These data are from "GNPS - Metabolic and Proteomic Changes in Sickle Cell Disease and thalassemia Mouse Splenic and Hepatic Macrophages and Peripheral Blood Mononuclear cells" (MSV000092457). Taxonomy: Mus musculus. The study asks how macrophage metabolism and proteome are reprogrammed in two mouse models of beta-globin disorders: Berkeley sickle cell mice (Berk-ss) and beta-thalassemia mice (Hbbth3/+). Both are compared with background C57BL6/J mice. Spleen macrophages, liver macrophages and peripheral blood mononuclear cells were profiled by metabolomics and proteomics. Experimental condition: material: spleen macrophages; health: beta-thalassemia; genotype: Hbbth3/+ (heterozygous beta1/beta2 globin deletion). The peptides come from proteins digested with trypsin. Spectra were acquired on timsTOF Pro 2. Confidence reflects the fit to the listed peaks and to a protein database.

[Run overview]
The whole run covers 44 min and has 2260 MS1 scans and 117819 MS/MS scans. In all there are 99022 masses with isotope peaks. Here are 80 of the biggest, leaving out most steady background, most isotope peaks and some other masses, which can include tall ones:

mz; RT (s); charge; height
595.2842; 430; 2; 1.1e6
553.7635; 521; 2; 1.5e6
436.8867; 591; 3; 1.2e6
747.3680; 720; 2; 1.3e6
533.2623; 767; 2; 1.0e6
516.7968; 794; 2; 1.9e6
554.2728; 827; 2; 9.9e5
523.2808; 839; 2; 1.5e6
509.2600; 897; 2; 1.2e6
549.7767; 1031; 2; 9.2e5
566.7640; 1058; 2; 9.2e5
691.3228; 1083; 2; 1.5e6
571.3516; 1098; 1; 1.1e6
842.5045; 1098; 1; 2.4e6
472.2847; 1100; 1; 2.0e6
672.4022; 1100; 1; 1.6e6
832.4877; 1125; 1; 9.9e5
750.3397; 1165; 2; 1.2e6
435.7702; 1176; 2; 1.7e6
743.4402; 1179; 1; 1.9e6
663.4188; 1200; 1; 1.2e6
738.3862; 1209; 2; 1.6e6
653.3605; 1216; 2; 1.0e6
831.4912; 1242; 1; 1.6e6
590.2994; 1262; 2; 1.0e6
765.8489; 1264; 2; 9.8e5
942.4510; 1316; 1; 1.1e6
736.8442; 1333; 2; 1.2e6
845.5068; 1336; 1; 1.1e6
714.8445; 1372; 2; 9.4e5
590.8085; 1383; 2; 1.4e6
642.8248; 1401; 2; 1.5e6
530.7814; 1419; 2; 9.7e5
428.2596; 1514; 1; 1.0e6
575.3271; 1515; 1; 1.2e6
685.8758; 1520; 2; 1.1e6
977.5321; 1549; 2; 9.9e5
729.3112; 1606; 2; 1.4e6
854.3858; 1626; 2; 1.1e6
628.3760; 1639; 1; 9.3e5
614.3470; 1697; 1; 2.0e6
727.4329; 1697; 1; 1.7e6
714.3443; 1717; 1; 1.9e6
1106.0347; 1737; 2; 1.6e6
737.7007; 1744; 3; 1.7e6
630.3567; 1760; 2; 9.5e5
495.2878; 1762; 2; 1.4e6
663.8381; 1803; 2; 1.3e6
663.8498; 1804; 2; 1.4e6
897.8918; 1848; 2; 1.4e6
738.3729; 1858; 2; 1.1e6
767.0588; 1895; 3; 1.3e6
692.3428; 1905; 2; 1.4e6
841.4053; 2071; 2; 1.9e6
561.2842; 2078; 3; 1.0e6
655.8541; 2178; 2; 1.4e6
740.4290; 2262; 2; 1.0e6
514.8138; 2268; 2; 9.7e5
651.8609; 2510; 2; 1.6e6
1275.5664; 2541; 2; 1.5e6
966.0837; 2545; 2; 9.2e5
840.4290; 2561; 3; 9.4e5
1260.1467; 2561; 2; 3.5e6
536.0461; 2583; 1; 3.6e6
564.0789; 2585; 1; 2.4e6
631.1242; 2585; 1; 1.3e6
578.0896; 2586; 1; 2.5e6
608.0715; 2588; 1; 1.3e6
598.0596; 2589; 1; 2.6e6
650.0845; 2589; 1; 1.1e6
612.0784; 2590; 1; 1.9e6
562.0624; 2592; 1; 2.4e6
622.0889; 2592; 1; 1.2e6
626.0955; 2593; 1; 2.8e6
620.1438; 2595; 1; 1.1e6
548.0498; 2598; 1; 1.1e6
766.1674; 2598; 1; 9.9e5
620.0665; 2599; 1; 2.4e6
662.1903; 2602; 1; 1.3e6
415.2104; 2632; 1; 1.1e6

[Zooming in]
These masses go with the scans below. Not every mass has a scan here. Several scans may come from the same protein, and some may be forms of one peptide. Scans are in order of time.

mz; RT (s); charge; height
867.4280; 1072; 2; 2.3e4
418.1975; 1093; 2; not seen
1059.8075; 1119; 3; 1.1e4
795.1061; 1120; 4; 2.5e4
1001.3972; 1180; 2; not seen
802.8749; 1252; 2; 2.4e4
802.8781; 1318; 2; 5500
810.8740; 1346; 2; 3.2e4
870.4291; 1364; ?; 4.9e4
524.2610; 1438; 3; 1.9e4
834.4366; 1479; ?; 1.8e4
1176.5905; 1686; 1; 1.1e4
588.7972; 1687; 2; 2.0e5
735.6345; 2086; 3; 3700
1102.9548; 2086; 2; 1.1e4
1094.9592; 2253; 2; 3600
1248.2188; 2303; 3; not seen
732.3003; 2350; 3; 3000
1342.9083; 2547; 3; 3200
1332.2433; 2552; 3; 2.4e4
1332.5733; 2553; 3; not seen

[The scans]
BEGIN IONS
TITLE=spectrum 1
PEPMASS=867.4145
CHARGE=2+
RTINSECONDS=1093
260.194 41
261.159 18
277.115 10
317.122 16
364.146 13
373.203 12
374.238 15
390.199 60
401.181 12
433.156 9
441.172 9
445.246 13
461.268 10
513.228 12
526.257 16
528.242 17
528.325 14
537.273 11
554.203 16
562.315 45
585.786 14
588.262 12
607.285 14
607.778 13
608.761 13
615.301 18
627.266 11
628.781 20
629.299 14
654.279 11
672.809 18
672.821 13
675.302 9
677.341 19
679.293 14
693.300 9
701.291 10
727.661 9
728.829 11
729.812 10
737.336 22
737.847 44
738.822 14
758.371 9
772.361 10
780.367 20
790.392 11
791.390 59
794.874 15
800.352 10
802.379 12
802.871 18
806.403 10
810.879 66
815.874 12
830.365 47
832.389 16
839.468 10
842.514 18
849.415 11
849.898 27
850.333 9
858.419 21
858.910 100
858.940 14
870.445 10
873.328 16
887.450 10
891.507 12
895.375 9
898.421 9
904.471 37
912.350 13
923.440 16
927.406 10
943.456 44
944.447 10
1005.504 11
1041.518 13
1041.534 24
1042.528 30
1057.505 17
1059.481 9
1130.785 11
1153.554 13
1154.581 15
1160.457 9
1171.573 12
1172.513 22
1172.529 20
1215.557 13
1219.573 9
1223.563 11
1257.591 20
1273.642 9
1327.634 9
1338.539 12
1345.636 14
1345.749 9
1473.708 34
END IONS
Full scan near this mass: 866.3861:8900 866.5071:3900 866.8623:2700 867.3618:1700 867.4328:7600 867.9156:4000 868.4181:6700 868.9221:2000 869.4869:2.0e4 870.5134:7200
Fragment ions:
260.194,y2 +LK
374.238,y3 +N
461.268,y4 +S
562.315,y5 +T
677.341,y6 +D
791.390,y7 +N
904.471,y8 +I
1041.534,y9 +H
585.786,y10++ +E
1257.591,y11 +S
629.299,y11++
672.821,y12++ +S
1473.708,y13 +E
737.336,y13++
810.879,y14++ +F
261.159,b2 +LF
390.199,b3 +E
693.300,b6 +SSE
830.365,b7 +H
943.456,b8 +I
1057.505,b9 +N
1172.529,b10 +D
887.450,y8-NH3
1153.554,y10-NH3
1327.634,y12-NH3
802.379,y14-NH3++
675.302,b6-H2O
628.781,b11-NH3++
728.829,b13-H2O++
858.419,precursor-H2O++
858.910,precursor-NH3++
277.115,int FE
364.146,int FES
433.156,int ESSE
441.172,int SSEH
Leading candidate: LFESSEHINDTSNLK
Confidence: 0.99
Alternatives: none in contention
Source protein: Protein EVI2B (Evi2b, Q8VD58)

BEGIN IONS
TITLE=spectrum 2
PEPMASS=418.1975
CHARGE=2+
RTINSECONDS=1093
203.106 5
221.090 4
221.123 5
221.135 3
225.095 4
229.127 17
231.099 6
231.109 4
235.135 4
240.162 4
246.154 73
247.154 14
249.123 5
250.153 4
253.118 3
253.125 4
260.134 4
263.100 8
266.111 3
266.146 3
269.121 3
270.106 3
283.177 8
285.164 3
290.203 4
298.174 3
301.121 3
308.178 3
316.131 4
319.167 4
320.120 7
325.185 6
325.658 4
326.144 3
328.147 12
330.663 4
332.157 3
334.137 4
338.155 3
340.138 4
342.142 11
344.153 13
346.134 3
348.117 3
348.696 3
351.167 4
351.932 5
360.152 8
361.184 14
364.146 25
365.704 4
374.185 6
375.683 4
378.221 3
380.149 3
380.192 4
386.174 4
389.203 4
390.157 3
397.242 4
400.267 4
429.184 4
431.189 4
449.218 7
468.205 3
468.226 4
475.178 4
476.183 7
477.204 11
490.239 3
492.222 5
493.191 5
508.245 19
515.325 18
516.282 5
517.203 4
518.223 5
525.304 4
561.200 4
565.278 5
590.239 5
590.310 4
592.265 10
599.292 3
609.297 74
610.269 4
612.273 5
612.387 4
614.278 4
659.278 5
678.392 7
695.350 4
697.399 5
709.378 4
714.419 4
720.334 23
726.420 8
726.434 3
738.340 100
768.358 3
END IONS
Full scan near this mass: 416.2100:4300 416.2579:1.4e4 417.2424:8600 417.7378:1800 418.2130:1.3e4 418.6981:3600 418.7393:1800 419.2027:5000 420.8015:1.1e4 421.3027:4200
Fragment ions:
246.154,y2 +AR
361.184,y3 +D
508.245,y4 +F
609.297,y5 +T
738.340,y6 +E
328.147,b3 +PET
590.239,b5 +FD
229.127,y2-NH3
344.153,y3-NH3
490.239,y4-H2O
592.265,y5-NH3
720.334,y6-H2O
231.109,int TF-H2O
249.123,int TF
263.100,int FD
334.137,int FDA
346.134,int TFD-H2O
364.146,int TFD
493.191,int ETFD
Leading candidate: PETFDAR
Confidence: 0.99
Alternatives: none in contention
Source protein: Cathepsin B (Ctsb, P10605)

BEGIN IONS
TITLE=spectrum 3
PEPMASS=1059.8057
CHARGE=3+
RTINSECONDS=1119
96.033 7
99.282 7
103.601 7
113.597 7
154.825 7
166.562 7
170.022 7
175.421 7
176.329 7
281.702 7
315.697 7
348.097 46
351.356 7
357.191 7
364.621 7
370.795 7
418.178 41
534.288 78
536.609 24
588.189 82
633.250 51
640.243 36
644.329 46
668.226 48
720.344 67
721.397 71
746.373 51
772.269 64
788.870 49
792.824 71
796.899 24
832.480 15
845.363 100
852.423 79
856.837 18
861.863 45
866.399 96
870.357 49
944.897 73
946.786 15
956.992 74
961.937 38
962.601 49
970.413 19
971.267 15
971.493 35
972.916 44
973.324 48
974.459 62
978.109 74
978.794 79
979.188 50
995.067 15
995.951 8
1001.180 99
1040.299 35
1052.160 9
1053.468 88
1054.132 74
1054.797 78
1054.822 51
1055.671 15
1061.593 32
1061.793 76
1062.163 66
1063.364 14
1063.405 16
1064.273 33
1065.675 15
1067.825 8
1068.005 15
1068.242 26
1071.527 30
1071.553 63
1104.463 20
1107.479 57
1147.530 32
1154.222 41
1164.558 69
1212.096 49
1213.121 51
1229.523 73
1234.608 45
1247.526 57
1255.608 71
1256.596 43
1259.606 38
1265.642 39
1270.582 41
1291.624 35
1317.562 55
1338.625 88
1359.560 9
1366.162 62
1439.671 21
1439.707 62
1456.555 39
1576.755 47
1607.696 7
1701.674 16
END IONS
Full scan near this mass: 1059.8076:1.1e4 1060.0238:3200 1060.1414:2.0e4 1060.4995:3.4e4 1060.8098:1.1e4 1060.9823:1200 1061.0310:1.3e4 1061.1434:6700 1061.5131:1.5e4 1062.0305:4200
Fragment ions:
534.288,y5
1071.527,y10
1234.608,y11 +Y
1291.624,y12 +G
852.423,y15++ +KHF
974.459,y17++ +ED
1212.096,y21++
1255.608,y22++ +S
668.226,b6
1359.560,b12
870.357,b15++ +DKH
1104.463,b19++
1229.523,b21++ +SY
1456.555,b13-H2O
792.824,b14-H2O++
861.863,b15-NH3++
640.243,a6
1054.132,precursor-NH3+++
Leading candidate: SC(cam)EAGYSPSYKEDKHFGYTSYSVSNSVK
Confidence: 0.90
Alternatives: none in contention
Source protein: Cathepsin B (Ctsb, P10605)

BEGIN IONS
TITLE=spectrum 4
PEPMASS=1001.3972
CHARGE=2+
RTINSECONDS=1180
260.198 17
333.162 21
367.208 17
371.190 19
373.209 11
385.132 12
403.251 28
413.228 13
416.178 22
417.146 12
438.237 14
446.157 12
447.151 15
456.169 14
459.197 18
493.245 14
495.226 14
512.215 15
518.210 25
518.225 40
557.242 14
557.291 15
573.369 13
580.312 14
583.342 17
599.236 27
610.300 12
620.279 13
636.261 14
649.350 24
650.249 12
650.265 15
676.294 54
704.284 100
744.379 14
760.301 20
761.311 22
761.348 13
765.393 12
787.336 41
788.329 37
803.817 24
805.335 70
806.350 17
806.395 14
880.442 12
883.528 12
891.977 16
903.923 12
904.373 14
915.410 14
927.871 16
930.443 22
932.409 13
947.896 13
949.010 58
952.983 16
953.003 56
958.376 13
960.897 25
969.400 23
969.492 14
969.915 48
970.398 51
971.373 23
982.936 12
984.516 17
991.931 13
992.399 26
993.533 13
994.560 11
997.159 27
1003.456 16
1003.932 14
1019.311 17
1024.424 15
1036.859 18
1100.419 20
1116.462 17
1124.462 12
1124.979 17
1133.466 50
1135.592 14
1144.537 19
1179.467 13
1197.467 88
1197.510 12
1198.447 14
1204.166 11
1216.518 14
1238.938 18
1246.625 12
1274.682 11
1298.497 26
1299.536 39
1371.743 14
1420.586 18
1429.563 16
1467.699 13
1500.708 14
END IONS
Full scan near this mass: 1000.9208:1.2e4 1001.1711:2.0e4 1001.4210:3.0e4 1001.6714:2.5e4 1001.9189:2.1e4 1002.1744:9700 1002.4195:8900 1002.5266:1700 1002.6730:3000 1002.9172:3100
Fragment ions:
971.373,y7
1100.419,y8 +E
1197.467,y9 +P
599.236,y9++
1298.497,y10 +T
518.225,b5
704.284,b7 +GE
805.335,b8 +T
1133.466,y9-CH4SO
1179.467,y9-H2O
1420.586,y12-CH4SO
557.242,b6-H2O
787.336,b8-H2O
676.294,a7
969.400,precursor-CH4SO++
992.399,precursor-H2O++
Leading candidate: SPFADGETPEM(ox)C(cam)M(ox)DNIR
Confidence: 0.90
Alternatives: none in contention
Source protein: Protein EVI2B (Evi2b, Q8VD58)

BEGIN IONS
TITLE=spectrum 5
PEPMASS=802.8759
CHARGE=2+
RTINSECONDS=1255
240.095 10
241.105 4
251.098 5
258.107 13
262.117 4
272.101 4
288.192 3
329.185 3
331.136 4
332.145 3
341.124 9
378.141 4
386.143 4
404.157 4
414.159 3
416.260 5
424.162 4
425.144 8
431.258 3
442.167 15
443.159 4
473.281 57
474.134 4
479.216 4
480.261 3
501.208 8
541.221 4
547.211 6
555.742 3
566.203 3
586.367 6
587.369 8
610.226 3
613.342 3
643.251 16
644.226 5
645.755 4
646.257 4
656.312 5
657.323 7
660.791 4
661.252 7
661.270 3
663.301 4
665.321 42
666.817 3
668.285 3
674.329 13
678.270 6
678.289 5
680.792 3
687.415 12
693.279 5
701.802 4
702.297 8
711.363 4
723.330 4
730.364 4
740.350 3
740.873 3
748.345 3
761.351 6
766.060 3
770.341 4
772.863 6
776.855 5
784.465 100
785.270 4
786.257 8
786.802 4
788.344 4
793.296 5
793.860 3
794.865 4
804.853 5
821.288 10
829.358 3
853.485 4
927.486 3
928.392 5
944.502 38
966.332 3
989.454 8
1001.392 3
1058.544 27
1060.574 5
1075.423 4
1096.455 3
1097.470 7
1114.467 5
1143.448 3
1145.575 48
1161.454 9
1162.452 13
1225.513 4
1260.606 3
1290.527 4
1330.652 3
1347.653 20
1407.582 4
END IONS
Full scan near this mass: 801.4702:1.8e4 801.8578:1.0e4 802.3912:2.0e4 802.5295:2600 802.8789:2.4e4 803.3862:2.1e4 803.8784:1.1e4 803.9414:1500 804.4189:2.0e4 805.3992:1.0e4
Fragment ions:
416.260,y3 +QIR
473.281,y4 +G
586.367,y5 +I
687.415,y6 +T
784.465,y7 +P
944.502,y8 +C(cam)
1058.544,y9 +N
1145.575,y10 +S
1347.653,y11 +W(ox)
674.329,y11++
258.107,b2 +EQ
547.211,b4 +W(ox)S
661.252,b5 +N
821.288,b6 +C(cam)
927.486,y8-NH3
665.321,y11-H2O++
240.095,b2-H2O
442.167,b3-H2O
443.159,b3-NH3
643.251,b5-H2O
644.226,b5-NH3
1001.392,b8-H2O
1114.467,b9-H2O
793.296,a6
793.860,precursor-H2O++
386.143,int W(ox)SN-H2O
404.157,int W(ox)SN
Leading candidate: EQW(ox)SNC(cam)PTIGQIR
Confidence: 0.90
Alternatives: none in contention
Source protein: Cathepsin B (Ctsb, P10605)

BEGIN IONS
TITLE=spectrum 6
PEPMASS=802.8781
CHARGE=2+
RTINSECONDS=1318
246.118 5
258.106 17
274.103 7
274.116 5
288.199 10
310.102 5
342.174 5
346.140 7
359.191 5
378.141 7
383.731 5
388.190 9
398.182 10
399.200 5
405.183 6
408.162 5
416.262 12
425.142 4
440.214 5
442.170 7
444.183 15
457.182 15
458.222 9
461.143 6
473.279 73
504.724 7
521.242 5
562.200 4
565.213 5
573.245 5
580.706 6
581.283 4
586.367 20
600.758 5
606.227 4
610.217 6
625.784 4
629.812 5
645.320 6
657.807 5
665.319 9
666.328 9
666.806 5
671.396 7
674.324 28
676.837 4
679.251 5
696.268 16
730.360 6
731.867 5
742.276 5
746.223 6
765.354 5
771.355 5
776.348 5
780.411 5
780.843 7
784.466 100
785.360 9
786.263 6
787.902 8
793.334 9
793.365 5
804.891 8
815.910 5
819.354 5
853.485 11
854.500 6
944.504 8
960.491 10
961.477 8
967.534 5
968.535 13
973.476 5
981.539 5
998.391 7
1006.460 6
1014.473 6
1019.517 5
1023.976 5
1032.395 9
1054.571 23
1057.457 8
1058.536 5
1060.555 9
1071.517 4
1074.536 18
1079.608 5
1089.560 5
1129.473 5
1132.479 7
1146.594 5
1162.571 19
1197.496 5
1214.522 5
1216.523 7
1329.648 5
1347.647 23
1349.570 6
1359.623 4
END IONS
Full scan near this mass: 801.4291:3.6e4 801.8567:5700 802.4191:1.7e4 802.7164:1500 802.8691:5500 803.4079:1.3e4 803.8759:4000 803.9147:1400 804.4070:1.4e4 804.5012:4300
Same precursor as scan 5. The peaks in common include that scan's y3, y4, y5, y7, y8, y9, y11 and y11++.
Fragment ions:
288.199,y2 +IR
416.262,y3 +Q
473.279,y4 +G
586.367,y5 +I
784.466,y7 +PT
944.504,y8 +C(cam)
1058.536,y9 +N
1347.647,y11 +W(ox)S
674.324,y11++
258.106,b2 +EQ
1132.479,b9
383.731,y7-H2O++
1329.648,y11-H2O
665.319,y11-H2O++
442.170,b3-H2O
Leading candidate: EQW(ox)SNC(cam)PTIGQIR
Confidence: 0.70
Alternatives: none in contention
Source protein: Cathepsin B (Ctsb, P10605), if the peptide is right

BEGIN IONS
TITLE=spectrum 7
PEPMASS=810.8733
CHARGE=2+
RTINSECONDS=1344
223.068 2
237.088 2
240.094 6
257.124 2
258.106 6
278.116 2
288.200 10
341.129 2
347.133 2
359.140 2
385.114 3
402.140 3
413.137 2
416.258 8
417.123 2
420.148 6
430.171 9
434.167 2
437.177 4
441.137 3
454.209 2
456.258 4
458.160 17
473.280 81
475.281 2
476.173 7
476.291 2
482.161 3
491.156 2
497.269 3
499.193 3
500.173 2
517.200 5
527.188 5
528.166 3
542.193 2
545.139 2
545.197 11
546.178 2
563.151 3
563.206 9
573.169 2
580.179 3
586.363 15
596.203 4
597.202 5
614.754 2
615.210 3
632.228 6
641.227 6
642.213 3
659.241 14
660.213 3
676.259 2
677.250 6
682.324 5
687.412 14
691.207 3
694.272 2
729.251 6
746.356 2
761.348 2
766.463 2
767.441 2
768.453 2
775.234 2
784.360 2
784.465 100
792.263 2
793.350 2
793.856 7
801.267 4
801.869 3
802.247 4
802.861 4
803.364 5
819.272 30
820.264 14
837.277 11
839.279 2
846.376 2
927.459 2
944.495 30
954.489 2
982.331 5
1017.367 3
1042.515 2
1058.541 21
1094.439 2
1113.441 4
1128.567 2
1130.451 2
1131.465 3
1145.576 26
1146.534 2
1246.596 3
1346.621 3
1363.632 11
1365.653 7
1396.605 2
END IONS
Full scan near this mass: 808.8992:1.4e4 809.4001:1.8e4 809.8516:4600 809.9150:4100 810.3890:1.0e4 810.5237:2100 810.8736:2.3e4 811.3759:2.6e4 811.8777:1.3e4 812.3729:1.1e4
Relative to scan 5, this peptide measures about 15.99 Da heavier. Shared peaks include scan 5's y3, y4, y5, y6, y7, y8, y9 and y10. Moved by the same mass, divided by the ion's charge: scan 5's b4 to 563.206, b5 to 677.250, b6 to 837.277, y11 to 1363.632, y11++ to 682.324.
Fragment ions:
288.200,y2 +IR
416.258,y3 +Q
473.280,y4 +G
586.363,y5 +I
687.412,y6 +T
784.465,y7 +P
944.495,y8 +C(cam)
1058.541,y9 +N
1145.576,y10 +S
1363.632,y11 +W(diox)
682.324,y11++
746.356,y12++ +Q
258.106,b2 +EQ
476.173,b3 +W(diox)
563.206,b4 +S
677.250,b5 +N
837.277,b6 +C(cam)
456.258,y4-NH3
766.463,y7-H2O
767.441,y7-NH3
927.459,y8-NH3
1346.621,y11-NH3
240.094,b2-H2O
458.160,b3-H2O
545.197,b4-H2O
546.178,b4-NH3
659.241,b5-H2O
660.213,b5-NH3
819.272,b6-H2O
820.264,b6-NH3
1017.367,b8-H2O
1130.451,b9-H2O
801.869,precursor-H2O++
347.133,int QW(diox)
402.140,int W(diox)SN-H2O
420.148,int W(diox)SN
434.167,int QW(diox)S
497.269,int PTIGQ
580.179,int W(diox)SNC(cam)
Leading candidate: EQW(diox)SNC(cam)PTIGQIR
Confidence: 0.90
Alternatives: none in contention
Source protein: Cathepsin B (Ctsb, P10605)

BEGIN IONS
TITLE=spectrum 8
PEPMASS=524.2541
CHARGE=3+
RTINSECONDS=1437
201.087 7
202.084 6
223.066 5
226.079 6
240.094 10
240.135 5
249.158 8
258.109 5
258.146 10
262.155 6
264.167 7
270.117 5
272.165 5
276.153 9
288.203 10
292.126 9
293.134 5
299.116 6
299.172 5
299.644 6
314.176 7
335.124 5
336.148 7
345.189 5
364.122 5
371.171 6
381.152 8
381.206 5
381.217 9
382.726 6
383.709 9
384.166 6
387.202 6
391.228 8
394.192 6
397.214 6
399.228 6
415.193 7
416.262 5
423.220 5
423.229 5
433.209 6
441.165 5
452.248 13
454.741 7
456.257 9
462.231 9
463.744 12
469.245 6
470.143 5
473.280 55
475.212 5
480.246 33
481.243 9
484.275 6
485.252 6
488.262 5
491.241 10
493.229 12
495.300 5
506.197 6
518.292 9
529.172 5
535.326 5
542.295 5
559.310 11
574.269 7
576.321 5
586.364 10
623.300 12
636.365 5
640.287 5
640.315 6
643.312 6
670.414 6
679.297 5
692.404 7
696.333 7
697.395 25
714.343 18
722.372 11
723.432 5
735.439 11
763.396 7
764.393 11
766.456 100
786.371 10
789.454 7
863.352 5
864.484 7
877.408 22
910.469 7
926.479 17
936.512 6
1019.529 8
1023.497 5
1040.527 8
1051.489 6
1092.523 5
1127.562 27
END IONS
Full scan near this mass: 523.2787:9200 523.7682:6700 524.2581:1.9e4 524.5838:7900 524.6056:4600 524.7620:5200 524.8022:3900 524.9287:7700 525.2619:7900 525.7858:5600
Relative to scan 5, the neutral mass is about 34.00 Da lighter. Shared peaks include scan 5's b2, y3, y4 and y5.
Fragment ions:
288.203,y2 +IR
416.262,y3 +Q
473.280,y4 +G
586.364,y5 +I
766.456,y7 +PT(-h2o)
926.479,y8 +C(cam)
463.744,y8++
1040.527,y9 +N
1127.562,y10 +S
258.109,b2 +EQ
399.228,y3-NH3
456.257,y4-NH3
454.741,y8-H2O++
1023.497,y9-NH3
240.094,b2-H2O
299.172,int IGQ
Leading candidate: EQWSNC(cam)PT(-h2o)IGQIR
Confidence: 0.85
Alternatives: none in contention
Source protein: Cathepsin B (Ctsb, P10605)

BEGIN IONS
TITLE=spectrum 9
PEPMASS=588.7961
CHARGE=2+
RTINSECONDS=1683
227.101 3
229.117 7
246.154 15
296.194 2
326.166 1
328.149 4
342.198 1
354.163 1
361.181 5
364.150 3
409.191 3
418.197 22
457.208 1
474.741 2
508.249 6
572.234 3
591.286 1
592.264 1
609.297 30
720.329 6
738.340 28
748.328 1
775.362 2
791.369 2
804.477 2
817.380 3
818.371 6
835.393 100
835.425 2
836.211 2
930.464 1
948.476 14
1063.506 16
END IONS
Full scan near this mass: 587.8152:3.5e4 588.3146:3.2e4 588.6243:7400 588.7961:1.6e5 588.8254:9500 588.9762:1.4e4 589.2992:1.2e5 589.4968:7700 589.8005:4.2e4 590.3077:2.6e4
Relative to scan 2, this peptide measures about 341.20 Da heavier. Recurring here: that scan's y2, y3, y4, y5 and y6.
Fragment ions:
246.154,y2 +AR
361.181,y3 +D
508.249,y4 +F
609.297,y5 +T
738.340,y6 +E
835.393,y7 +P
418.197,y7++
948.476,y8 +L
474.741,y8++
1063.506,y9 +D
229.117,b2 +ID
342.198,b3 +L
591.286,y5-H2O
592.264,y5-NH3
720.329,y6-H2O
817.380,y7-H2O
818.371,y7-NH3
409.191,y7-H2O++
930.464,y8-H2O
227.101,int PE
328.149,int PET
364.150,int TFD
Leading candidate: IDLPETFDAR
Confidence: 0.99
Alternatives: none in contention
Source protein: Cathepsin B (Ctsb, P10605)

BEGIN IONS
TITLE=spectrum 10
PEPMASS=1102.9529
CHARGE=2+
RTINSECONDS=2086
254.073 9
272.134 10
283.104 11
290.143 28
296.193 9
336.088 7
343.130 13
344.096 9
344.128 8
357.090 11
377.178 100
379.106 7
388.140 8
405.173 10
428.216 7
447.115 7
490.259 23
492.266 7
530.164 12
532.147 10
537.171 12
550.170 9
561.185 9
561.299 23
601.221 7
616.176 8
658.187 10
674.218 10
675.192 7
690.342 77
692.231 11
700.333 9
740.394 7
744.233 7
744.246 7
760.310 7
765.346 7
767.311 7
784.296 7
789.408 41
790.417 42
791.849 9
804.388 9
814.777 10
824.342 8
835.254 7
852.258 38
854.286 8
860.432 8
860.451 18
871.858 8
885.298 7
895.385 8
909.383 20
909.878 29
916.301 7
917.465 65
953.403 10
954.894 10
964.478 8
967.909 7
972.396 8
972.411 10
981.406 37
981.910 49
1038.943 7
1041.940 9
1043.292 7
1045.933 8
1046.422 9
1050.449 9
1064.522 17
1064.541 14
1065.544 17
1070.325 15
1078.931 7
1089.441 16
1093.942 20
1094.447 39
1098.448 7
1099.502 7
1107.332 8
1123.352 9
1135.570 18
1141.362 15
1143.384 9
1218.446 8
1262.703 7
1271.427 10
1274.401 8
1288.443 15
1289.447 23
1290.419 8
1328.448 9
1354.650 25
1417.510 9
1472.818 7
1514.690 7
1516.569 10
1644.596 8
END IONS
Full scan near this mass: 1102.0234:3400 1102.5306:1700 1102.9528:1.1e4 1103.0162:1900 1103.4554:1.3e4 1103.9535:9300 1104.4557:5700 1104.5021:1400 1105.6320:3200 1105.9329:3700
Fragment ions:
290.143,y2 +DR
377.178,y3 +S
490.259,y4 +I
561.299,y5 +A
690.342,y6 +E
789.408,y7 +V
860.451,y8 +A
917.465,y9 +G
1064.541,y10 +F
1135.570,y11 +A
909.383,y16++
981.406,y18++ +GS
388.140,b4
692.231,b7 +C(cam)GS
852.258,b8 +C(cam)
1070.325,b9 +W(diox)
1141.362,b10 +A
1288.443,b11 +F
1644.596,b15
272.134,y2-H2O
791.849,y14-H2O++
972.411,y18-H2O++
283.104,b3-H2O
530.164,b5-H2O
674.218,b7-H2O
675.192,b7-NH3
1123.352,b10-H2O
1271.427,b11-NH3
1328.448,b12-NH3
1093.942,precursor-H2O++
1094.447,precursor-NH3++
379.106,int C(cam)W(diox)
537.171,int SC(cam)W(diox)A
790.417,y7 13C
909.878,y16++ 13C
981.910,y18++ 13C
1065.544,y10 13C
1289.447,b11 13C
Leading candidate: DQGSC(cam)GSC(cam)W(diox)AFGAVEAISDR
Confidence: 0.90
Alternatives: none in contention
Source protein: Cathepsin B (Ctsb, P10605)

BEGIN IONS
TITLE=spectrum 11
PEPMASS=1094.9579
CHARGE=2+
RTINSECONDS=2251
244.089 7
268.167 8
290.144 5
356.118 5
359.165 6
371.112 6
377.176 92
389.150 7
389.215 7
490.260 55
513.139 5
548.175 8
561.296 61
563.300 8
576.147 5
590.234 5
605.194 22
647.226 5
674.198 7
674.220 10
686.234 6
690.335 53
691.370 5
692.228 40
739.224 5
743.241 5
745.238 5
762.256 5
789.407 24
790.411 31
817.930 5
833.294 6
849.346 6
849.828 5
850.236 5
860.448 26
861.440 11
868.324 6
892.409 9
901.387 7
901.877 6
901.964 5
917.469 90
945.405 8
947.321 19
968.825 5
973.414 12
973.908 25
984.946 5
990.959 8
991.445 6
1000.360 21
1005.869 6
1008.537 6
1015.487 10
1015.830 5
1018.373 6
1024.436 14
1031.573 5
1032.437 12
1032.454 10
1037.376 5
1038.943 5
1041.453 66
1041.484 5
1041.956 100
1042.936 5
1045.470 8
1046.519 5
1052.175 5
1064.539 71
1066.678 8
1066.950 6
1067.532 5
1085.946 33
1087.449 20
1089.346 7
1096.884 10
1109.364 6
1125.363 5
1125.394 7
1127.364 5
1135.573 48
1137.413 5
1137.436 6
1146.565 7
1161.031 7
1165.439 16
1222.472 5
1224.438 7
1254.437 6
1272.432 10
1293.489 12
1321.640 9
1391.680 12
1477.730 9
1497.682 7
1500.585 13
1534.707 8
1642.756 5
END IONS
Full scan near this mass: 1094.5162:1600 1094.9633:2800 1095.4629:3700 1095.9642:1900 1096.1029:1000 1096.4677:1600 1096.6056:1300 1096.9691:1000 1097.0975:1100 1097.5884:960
Against scan 10, the neutral mass is about 15.99 Da lighter. The peaks in common include scan 10's y4, y5, y6, y7, y8, y9, y10 and y11. Moved by the same mass, divided by the ion's charge: scan 10's b10 to 1125.363, b11 to 1272.432, y16++ to 901.387, y18++ to 973.414.
Fragment ions:
290.144,y2 +DR
377.176,y3 +S
490.260,y4 +I
561.296,y5 +A
690.335,y6 +E
789.407,y7 +V
860.448,y8 +A
917.469,y9 +G
1064.539,y10 +F
1135.573,y11 +A
1497.682,y13 +C(cam)W(ox)
901.387,y16++ +C(cam)GS
973.414,y18++ +GS
244.089,b2 +DQ
548.175,b5 +GSC(cam)
605.194,b6 +G
692.228,b7 +S
1125.363,b10 +C(cam)W(ox)A
1272.432,b11 +F
359.165,y3-H2O
1046.519,y10-H2O
371.112,b4-NH3
674.220,b7-H2O
1254.437,b11-H2O
1085.946,precursor-H2O++
973.908,y18++ 13C
Leading candidate: DQGSC(cam)GSC(cam)W(ox)AFGAVEAISDR
Confidence: 0.90
Alternatives: none in contention
Source protein: Cathepsin B (Ctsb, P10605)

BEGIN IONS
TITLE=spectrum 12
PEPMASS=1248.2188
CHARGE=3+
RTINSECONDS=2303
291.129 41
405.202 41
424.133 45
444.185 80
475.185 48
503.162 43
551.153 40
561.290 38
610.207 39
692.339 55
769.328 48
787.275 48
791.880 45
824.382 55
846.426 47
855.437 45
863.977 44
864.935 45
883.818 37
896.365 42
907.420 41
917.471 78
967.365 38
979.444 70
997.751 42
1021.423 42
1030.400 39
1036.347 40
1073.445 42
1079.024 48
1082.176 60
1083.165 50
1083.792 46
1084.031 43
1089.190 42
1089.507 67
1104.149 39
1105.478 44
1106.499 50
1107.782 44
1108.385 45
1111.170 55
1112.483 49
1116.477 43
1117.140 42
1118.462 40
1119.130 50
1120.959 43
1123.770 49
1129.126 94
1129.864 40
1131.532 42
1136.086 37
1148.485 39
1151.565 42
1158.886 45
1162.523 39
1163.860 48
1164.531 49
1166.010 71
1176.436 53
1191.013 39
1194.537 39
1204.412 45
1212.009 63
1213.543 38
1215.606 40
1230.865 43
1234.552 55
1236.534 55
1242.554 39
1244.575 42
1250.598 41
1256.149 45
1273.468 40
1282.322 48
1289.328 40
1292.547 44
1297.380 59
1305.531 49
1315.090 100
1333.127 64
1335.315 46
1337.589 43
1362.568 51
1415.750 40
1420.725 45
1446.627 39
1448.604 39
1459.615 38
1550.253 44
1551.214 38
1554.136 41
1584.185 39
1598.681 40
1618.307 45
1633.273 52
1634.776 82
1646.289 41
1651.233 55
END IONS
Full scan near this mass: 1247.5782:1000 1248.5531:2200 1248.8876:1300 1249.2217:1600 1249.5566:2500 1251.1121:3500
Fragment ions:
561.290,y5
917.471,y9
1162.523,y31+++
444.185,b3 +EQW
1116.477,b9
907.420,b15++
979.444,b17++ +GS
787.275,b6-H2O
1242.554,precursor-NH3+++
Leading candidate: EQWSNC(cam)PTIGQIRDQGSC(cam)GSC(cam)WAFGAVEAISDR
Confidence: 0.60
Alternatives: none in contention
Source protein: Cathepsin B (Ctsb, P10605), if the peptide is right

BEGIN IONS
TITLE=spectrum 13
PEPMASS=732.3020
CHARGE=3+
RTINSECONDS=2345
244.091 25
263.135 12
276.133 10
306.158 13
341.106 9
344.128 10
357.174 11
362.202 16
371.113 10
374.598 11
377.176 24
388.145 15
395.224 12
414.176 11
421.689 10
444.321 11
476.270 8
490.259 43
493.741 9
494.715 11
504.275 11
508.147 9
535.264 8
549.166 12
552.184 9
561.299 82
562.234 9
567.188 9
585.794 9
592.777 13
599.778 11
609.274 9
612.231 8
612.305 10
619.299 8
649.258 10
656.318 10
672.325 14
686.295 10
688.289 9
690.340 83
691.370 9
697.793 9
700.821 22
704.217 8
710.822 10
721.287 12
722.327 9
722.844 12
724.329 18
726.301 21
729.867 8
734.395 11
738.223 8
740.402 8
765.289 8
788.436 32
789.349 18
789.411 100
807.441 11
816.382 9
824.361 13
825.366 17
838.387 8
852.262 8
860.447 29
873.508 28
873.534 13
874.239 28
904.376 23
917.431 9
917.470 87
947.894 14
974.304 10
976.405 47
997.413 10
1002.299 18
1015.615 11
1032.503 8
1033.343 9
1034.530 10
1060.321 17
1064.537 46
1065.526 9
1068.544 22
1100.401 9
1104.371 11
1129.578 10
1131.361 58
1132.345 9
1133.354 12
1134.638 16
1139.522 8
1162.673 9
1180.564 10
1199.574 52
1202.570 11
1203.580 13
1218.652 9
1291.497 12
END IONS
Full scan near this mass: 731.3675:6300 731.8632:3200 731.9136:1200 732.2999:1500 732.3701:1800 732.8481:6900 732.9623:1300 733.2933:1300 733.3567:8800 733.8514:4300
Fragment ions: no assignments
Leading candidate: no reliable match

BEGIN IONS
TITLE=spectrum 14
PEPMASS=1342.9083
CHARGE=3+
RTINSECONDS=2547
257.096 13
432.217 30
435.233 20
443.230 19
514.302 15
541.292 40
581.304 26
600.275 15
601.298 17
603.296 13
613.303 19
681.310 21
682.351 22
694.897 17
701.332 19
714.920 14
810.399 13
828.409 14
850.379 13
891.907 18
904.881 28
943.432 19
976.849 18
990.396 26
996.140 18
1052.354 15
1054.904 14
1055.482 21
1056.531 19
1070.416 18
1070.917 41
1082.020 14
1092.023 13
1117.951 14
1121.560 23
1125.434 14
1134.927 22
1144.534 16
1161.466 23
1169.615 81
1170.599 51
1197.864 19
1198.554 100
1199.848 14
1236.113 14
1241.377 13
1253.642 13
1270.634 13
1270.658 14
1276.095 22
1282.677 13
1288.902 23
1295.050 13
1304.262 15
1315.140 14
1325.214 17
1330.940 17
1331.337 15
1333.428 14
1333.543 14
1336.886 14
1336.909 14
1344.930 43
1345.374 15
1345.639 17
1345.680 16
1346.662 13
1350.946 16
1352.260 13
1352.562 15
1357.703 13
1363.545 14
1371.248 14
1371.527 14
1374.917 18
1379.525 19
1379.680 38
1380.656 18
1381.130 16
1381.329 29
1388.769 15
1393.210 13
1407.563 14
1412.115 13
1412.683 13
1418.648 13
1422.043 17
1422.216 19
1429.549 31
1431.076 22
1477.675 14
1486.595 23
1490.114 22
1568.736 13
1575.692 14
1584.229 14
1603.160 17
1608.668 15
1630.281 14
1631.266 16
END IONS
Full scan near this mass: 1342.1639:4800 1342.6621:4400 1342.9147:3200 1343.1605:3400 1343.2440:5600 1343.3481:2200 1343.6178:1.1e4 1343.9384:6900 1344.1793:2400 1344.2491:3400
Fragment ions: no assignments
Leading candidate: unassigned

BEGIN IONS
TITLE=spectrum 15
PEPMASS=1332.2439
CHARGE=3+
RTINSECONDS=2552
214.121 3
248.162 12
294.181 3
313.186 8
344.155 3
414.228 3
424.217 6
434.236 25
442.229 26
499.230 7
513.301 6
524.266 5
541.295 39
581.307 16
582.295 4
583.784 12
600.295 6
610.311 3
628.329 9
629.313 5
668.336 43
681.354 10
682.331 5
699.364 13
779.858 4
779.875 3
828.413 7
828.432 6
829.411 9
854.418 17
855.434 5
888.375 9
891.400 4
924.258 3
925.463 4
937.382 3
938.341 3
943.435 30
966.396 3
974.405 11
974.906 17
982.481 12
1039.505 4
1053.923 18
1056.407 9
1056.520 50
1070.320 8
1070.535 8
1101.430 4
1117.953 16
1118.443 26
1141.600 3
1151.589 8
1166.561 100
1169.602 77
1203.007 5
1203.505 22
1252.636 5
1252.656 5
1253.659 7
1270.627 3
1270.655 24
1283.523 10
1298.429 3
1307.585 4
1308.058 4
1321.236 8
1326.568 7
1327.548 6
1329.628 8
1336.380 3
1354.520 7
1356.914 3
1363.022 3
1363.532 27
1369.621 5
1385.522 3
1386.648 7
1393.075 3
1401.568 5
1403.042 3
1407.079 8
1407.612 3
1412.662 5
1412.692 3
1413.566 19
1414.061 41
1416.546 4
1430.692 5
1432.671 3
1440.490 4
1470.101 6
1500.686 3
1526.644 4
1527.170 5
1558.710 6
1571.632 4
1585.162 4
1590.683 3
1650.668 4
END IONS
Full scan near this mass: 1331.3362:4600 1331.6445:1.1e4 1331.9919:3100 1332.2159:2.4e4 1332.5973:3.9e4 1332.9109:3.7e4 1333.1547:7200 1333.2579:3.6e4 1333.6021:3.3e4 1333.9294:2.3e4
Fragment ions:
248.162,y2 +TK
434.236,y3 +W
581.307,y4 +F
668.336,y5 +S
854.418,y6 +W
925.463,y7 +A
982.481,y8 +G
1166.561,y10 +PS
583.784,y10++
1329.628,y11 +Y
1386.648,y12 +G
1053.923,y19++
1117.953,y20++ +Q
1203.007,y22++ +GI
1363.022,y24++ +C(cam)C(cam)
1413.566,y25++ +T
1470.101,y26++ +L
1526.644,y27++ +L
214.121,b2 +VN
313.186,b3 +V
442.229,b4 +E
541.295,b5 +V
628.329,b6 +S
699.364,b7 +A
828.413,b8 +E
943.435,b9 +D
1056.520,b10 +L
1169.602,b11 +L
1270.655,b12 +T
1430.692,b13 +C(cam)
1369.621,y12-NH3
1354.520,y24-NH3++
424.217,b4-H2O
524.266,b5-NH3
610.311,b6-H2O
681.354,b7-H2O
682.331,b7-NH3
1039.505,b10-NH3
1151.589,b11-H2O
1252.636,b12-H2O
1412.662,b13-H2O
513.301,a5
1326.568,precursor-NH3+++
499.230,int PSGAW
1414.061,y25++ 13C
Leading candidate: VNVEVSAEDLLTC(cam)C(cam)GIQC(cam)GDGC(cam)NGGYPSGAWSFWTK
Confidence: 0.98
Alternatives: none in contention
Source protein: Cathepsin B (Ctsb, P10605)

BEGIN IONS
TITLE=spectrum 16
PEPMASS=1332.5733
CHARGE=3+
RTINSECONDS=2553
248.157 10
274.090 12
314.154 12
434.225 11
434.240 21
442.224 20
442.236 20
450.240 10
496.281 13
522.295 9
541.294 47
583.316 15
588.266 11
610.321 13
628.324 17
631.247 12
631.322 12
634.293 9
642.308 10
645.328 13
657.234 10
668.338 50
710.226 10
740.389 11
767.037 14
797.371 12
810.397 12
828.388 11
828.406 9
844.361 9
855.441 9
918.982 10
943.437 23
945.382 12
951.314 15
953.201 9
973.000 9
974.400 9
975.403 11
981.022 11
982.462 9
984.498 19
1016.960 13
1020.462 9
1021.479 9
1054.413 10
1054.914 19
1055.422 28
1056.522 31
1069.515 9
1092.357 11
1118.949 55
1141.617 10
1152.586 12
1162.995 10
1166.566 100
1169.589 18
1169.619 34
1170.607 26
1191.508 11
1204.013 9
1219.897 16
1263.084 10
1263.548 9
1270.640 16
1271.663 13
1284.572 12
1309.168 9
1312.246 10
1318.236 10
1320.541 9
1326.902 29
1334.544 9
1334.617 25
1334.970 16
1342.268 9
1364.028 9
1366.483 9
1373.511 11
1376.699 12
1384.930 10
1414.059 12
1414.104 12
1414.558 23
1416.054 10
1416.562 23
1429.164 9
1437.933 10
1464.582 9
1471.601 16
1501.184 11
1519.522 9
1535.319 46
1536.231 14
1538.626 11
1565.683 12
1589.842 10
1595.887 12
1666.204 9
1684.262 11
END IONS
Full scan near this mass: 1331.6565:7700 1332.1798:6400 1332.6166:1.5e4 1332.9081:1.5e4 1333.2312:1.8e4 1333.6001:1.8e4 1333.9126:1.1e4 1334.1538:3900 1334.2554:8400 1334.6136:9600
Against scan 15, this peptide measures about 0.99 Da heavier. The peaks in common include scan 15's b10, b11, b12, y2, y3, y5, y8 and y10. Shifted by that mass, divided by the ion's charge: that scan's y19++ to 1054.413, y25++ to 1414.059.
Fragment ions:
248.157,y2 +TK
434.240,y3 +W
668.338,y5 +SF
982.462,y8 +GAW
1069.515,y9 +S
1166.566,y10 +P
974.400,y18++
1054.413,y19++ +C(cam)
1414.059,y25++
442.224,b4
541.294,b5 +V
628.324,b6 +S
828.406,b8 +AE
943.437,b9 +D
1056.522,b10 +L
1169.619,b11 +L
1270.640,b12 +T
610.321,b6-H2O
810.397,b8-H2O
1152.586,b11-NH3
1326.902,precursor-NH3+++
1054.914,y19++ 13C
1055.422,y19++ 13C2
1414.558,y25++ 13C
Leading candidate: VNVEVSAEDLLTC(cam)C(cam)GIQC(cam)GDGC(cam)N(deam)GGYPSGAWSFWTK
Confidence: 0.80
Alternatives: none in contention
Source protein: Cathepsin B (Ctsb, P10605), if the peptide is right

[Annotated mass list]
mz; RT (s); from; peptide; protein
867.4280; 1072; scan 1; LFESSEHINDTSNLK; Evi2b
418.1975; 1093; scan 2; PETFDAR; Ctsb
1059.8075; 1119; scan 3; SC(cam)EAGYSPSYKEDKHFGYTSYSVSNSVK; Ctsb
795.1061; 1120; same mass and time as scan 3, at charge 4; SC(cam)EAGYSPSYKEDKHFGYTSYSVSNSVK; Ctsb
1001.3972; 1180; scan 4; SPFADGETPEM(ox)C(cam)M(ox)DNIR; Evi2b
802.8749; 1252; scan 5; EQW(ox)SNC(cam)PTIGQIR; Ctsb
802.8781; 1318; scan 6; EQW(ox)SNC(cam)PTIGQIR (uncertain); Ctsb, if the peptide is right
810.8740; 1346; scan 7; EQW(diox)SNC(cam)PTIGQIR; Ctsb
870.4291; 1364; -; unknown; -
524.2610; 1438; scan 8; EQWSNC(cam)PT(-h2o)IGQIR; Ctsb
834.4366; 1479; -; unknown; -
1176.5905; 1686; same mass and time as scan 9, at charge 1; IDLPETFDAR; Ctsb
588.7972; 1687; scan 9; IDLPETFDAR; Ctsb
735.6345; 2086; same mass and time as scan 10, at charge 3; DQGSC(cam)GSC(cam)W(diox)AFGAVEAISDR; Ctsb
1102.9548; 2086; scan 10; DQGSC(cam)GSC(cam)W(diox)AFGAVEAISDR; Ctsb
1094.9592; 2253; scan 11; DQGSC(cam)GSC(cam)W(ox)AFGAVEAISDR; Ctsb
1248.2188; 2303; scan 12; EQWSNC(cam)PTIGQIRDQGSC(cam)GSC(cam)WAFGAVEAISDR (uncertain); Ctsb, if the peptide is right
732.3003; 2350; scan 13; unknown; -
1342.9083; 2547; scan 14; unknown; -
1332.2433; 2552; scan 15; VNVEVSAEDLLTC(cam)C(cam)GIQC(cam)GDGC(cam)NGGYPSGAWSFWTK; Ctsb
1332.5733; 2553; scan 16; VNVEVSAEDLLTC(cam)C(cam)GIQC(cam)GDGC(cam)N(deam)GGYPSGAWSFWTK (uncertain); Ctsb, if the peptide is right

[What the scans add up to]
- Scans 1 and 4: 2 peptides of Protein EVI2B (Evi2b, Q8VD58). These scans cover residues 243-259 and 292-306 of its 444 residues.
- Scans 2, 3, 5, 7, 8, 9, 10, 11 and 15: 6 peptides of Cathepsin B (Ctsb, P10605). These scans cover residues 78-120, 129-164 and 210-237 of its 339 residues. Scans 6, 12 and 16 may belong here too.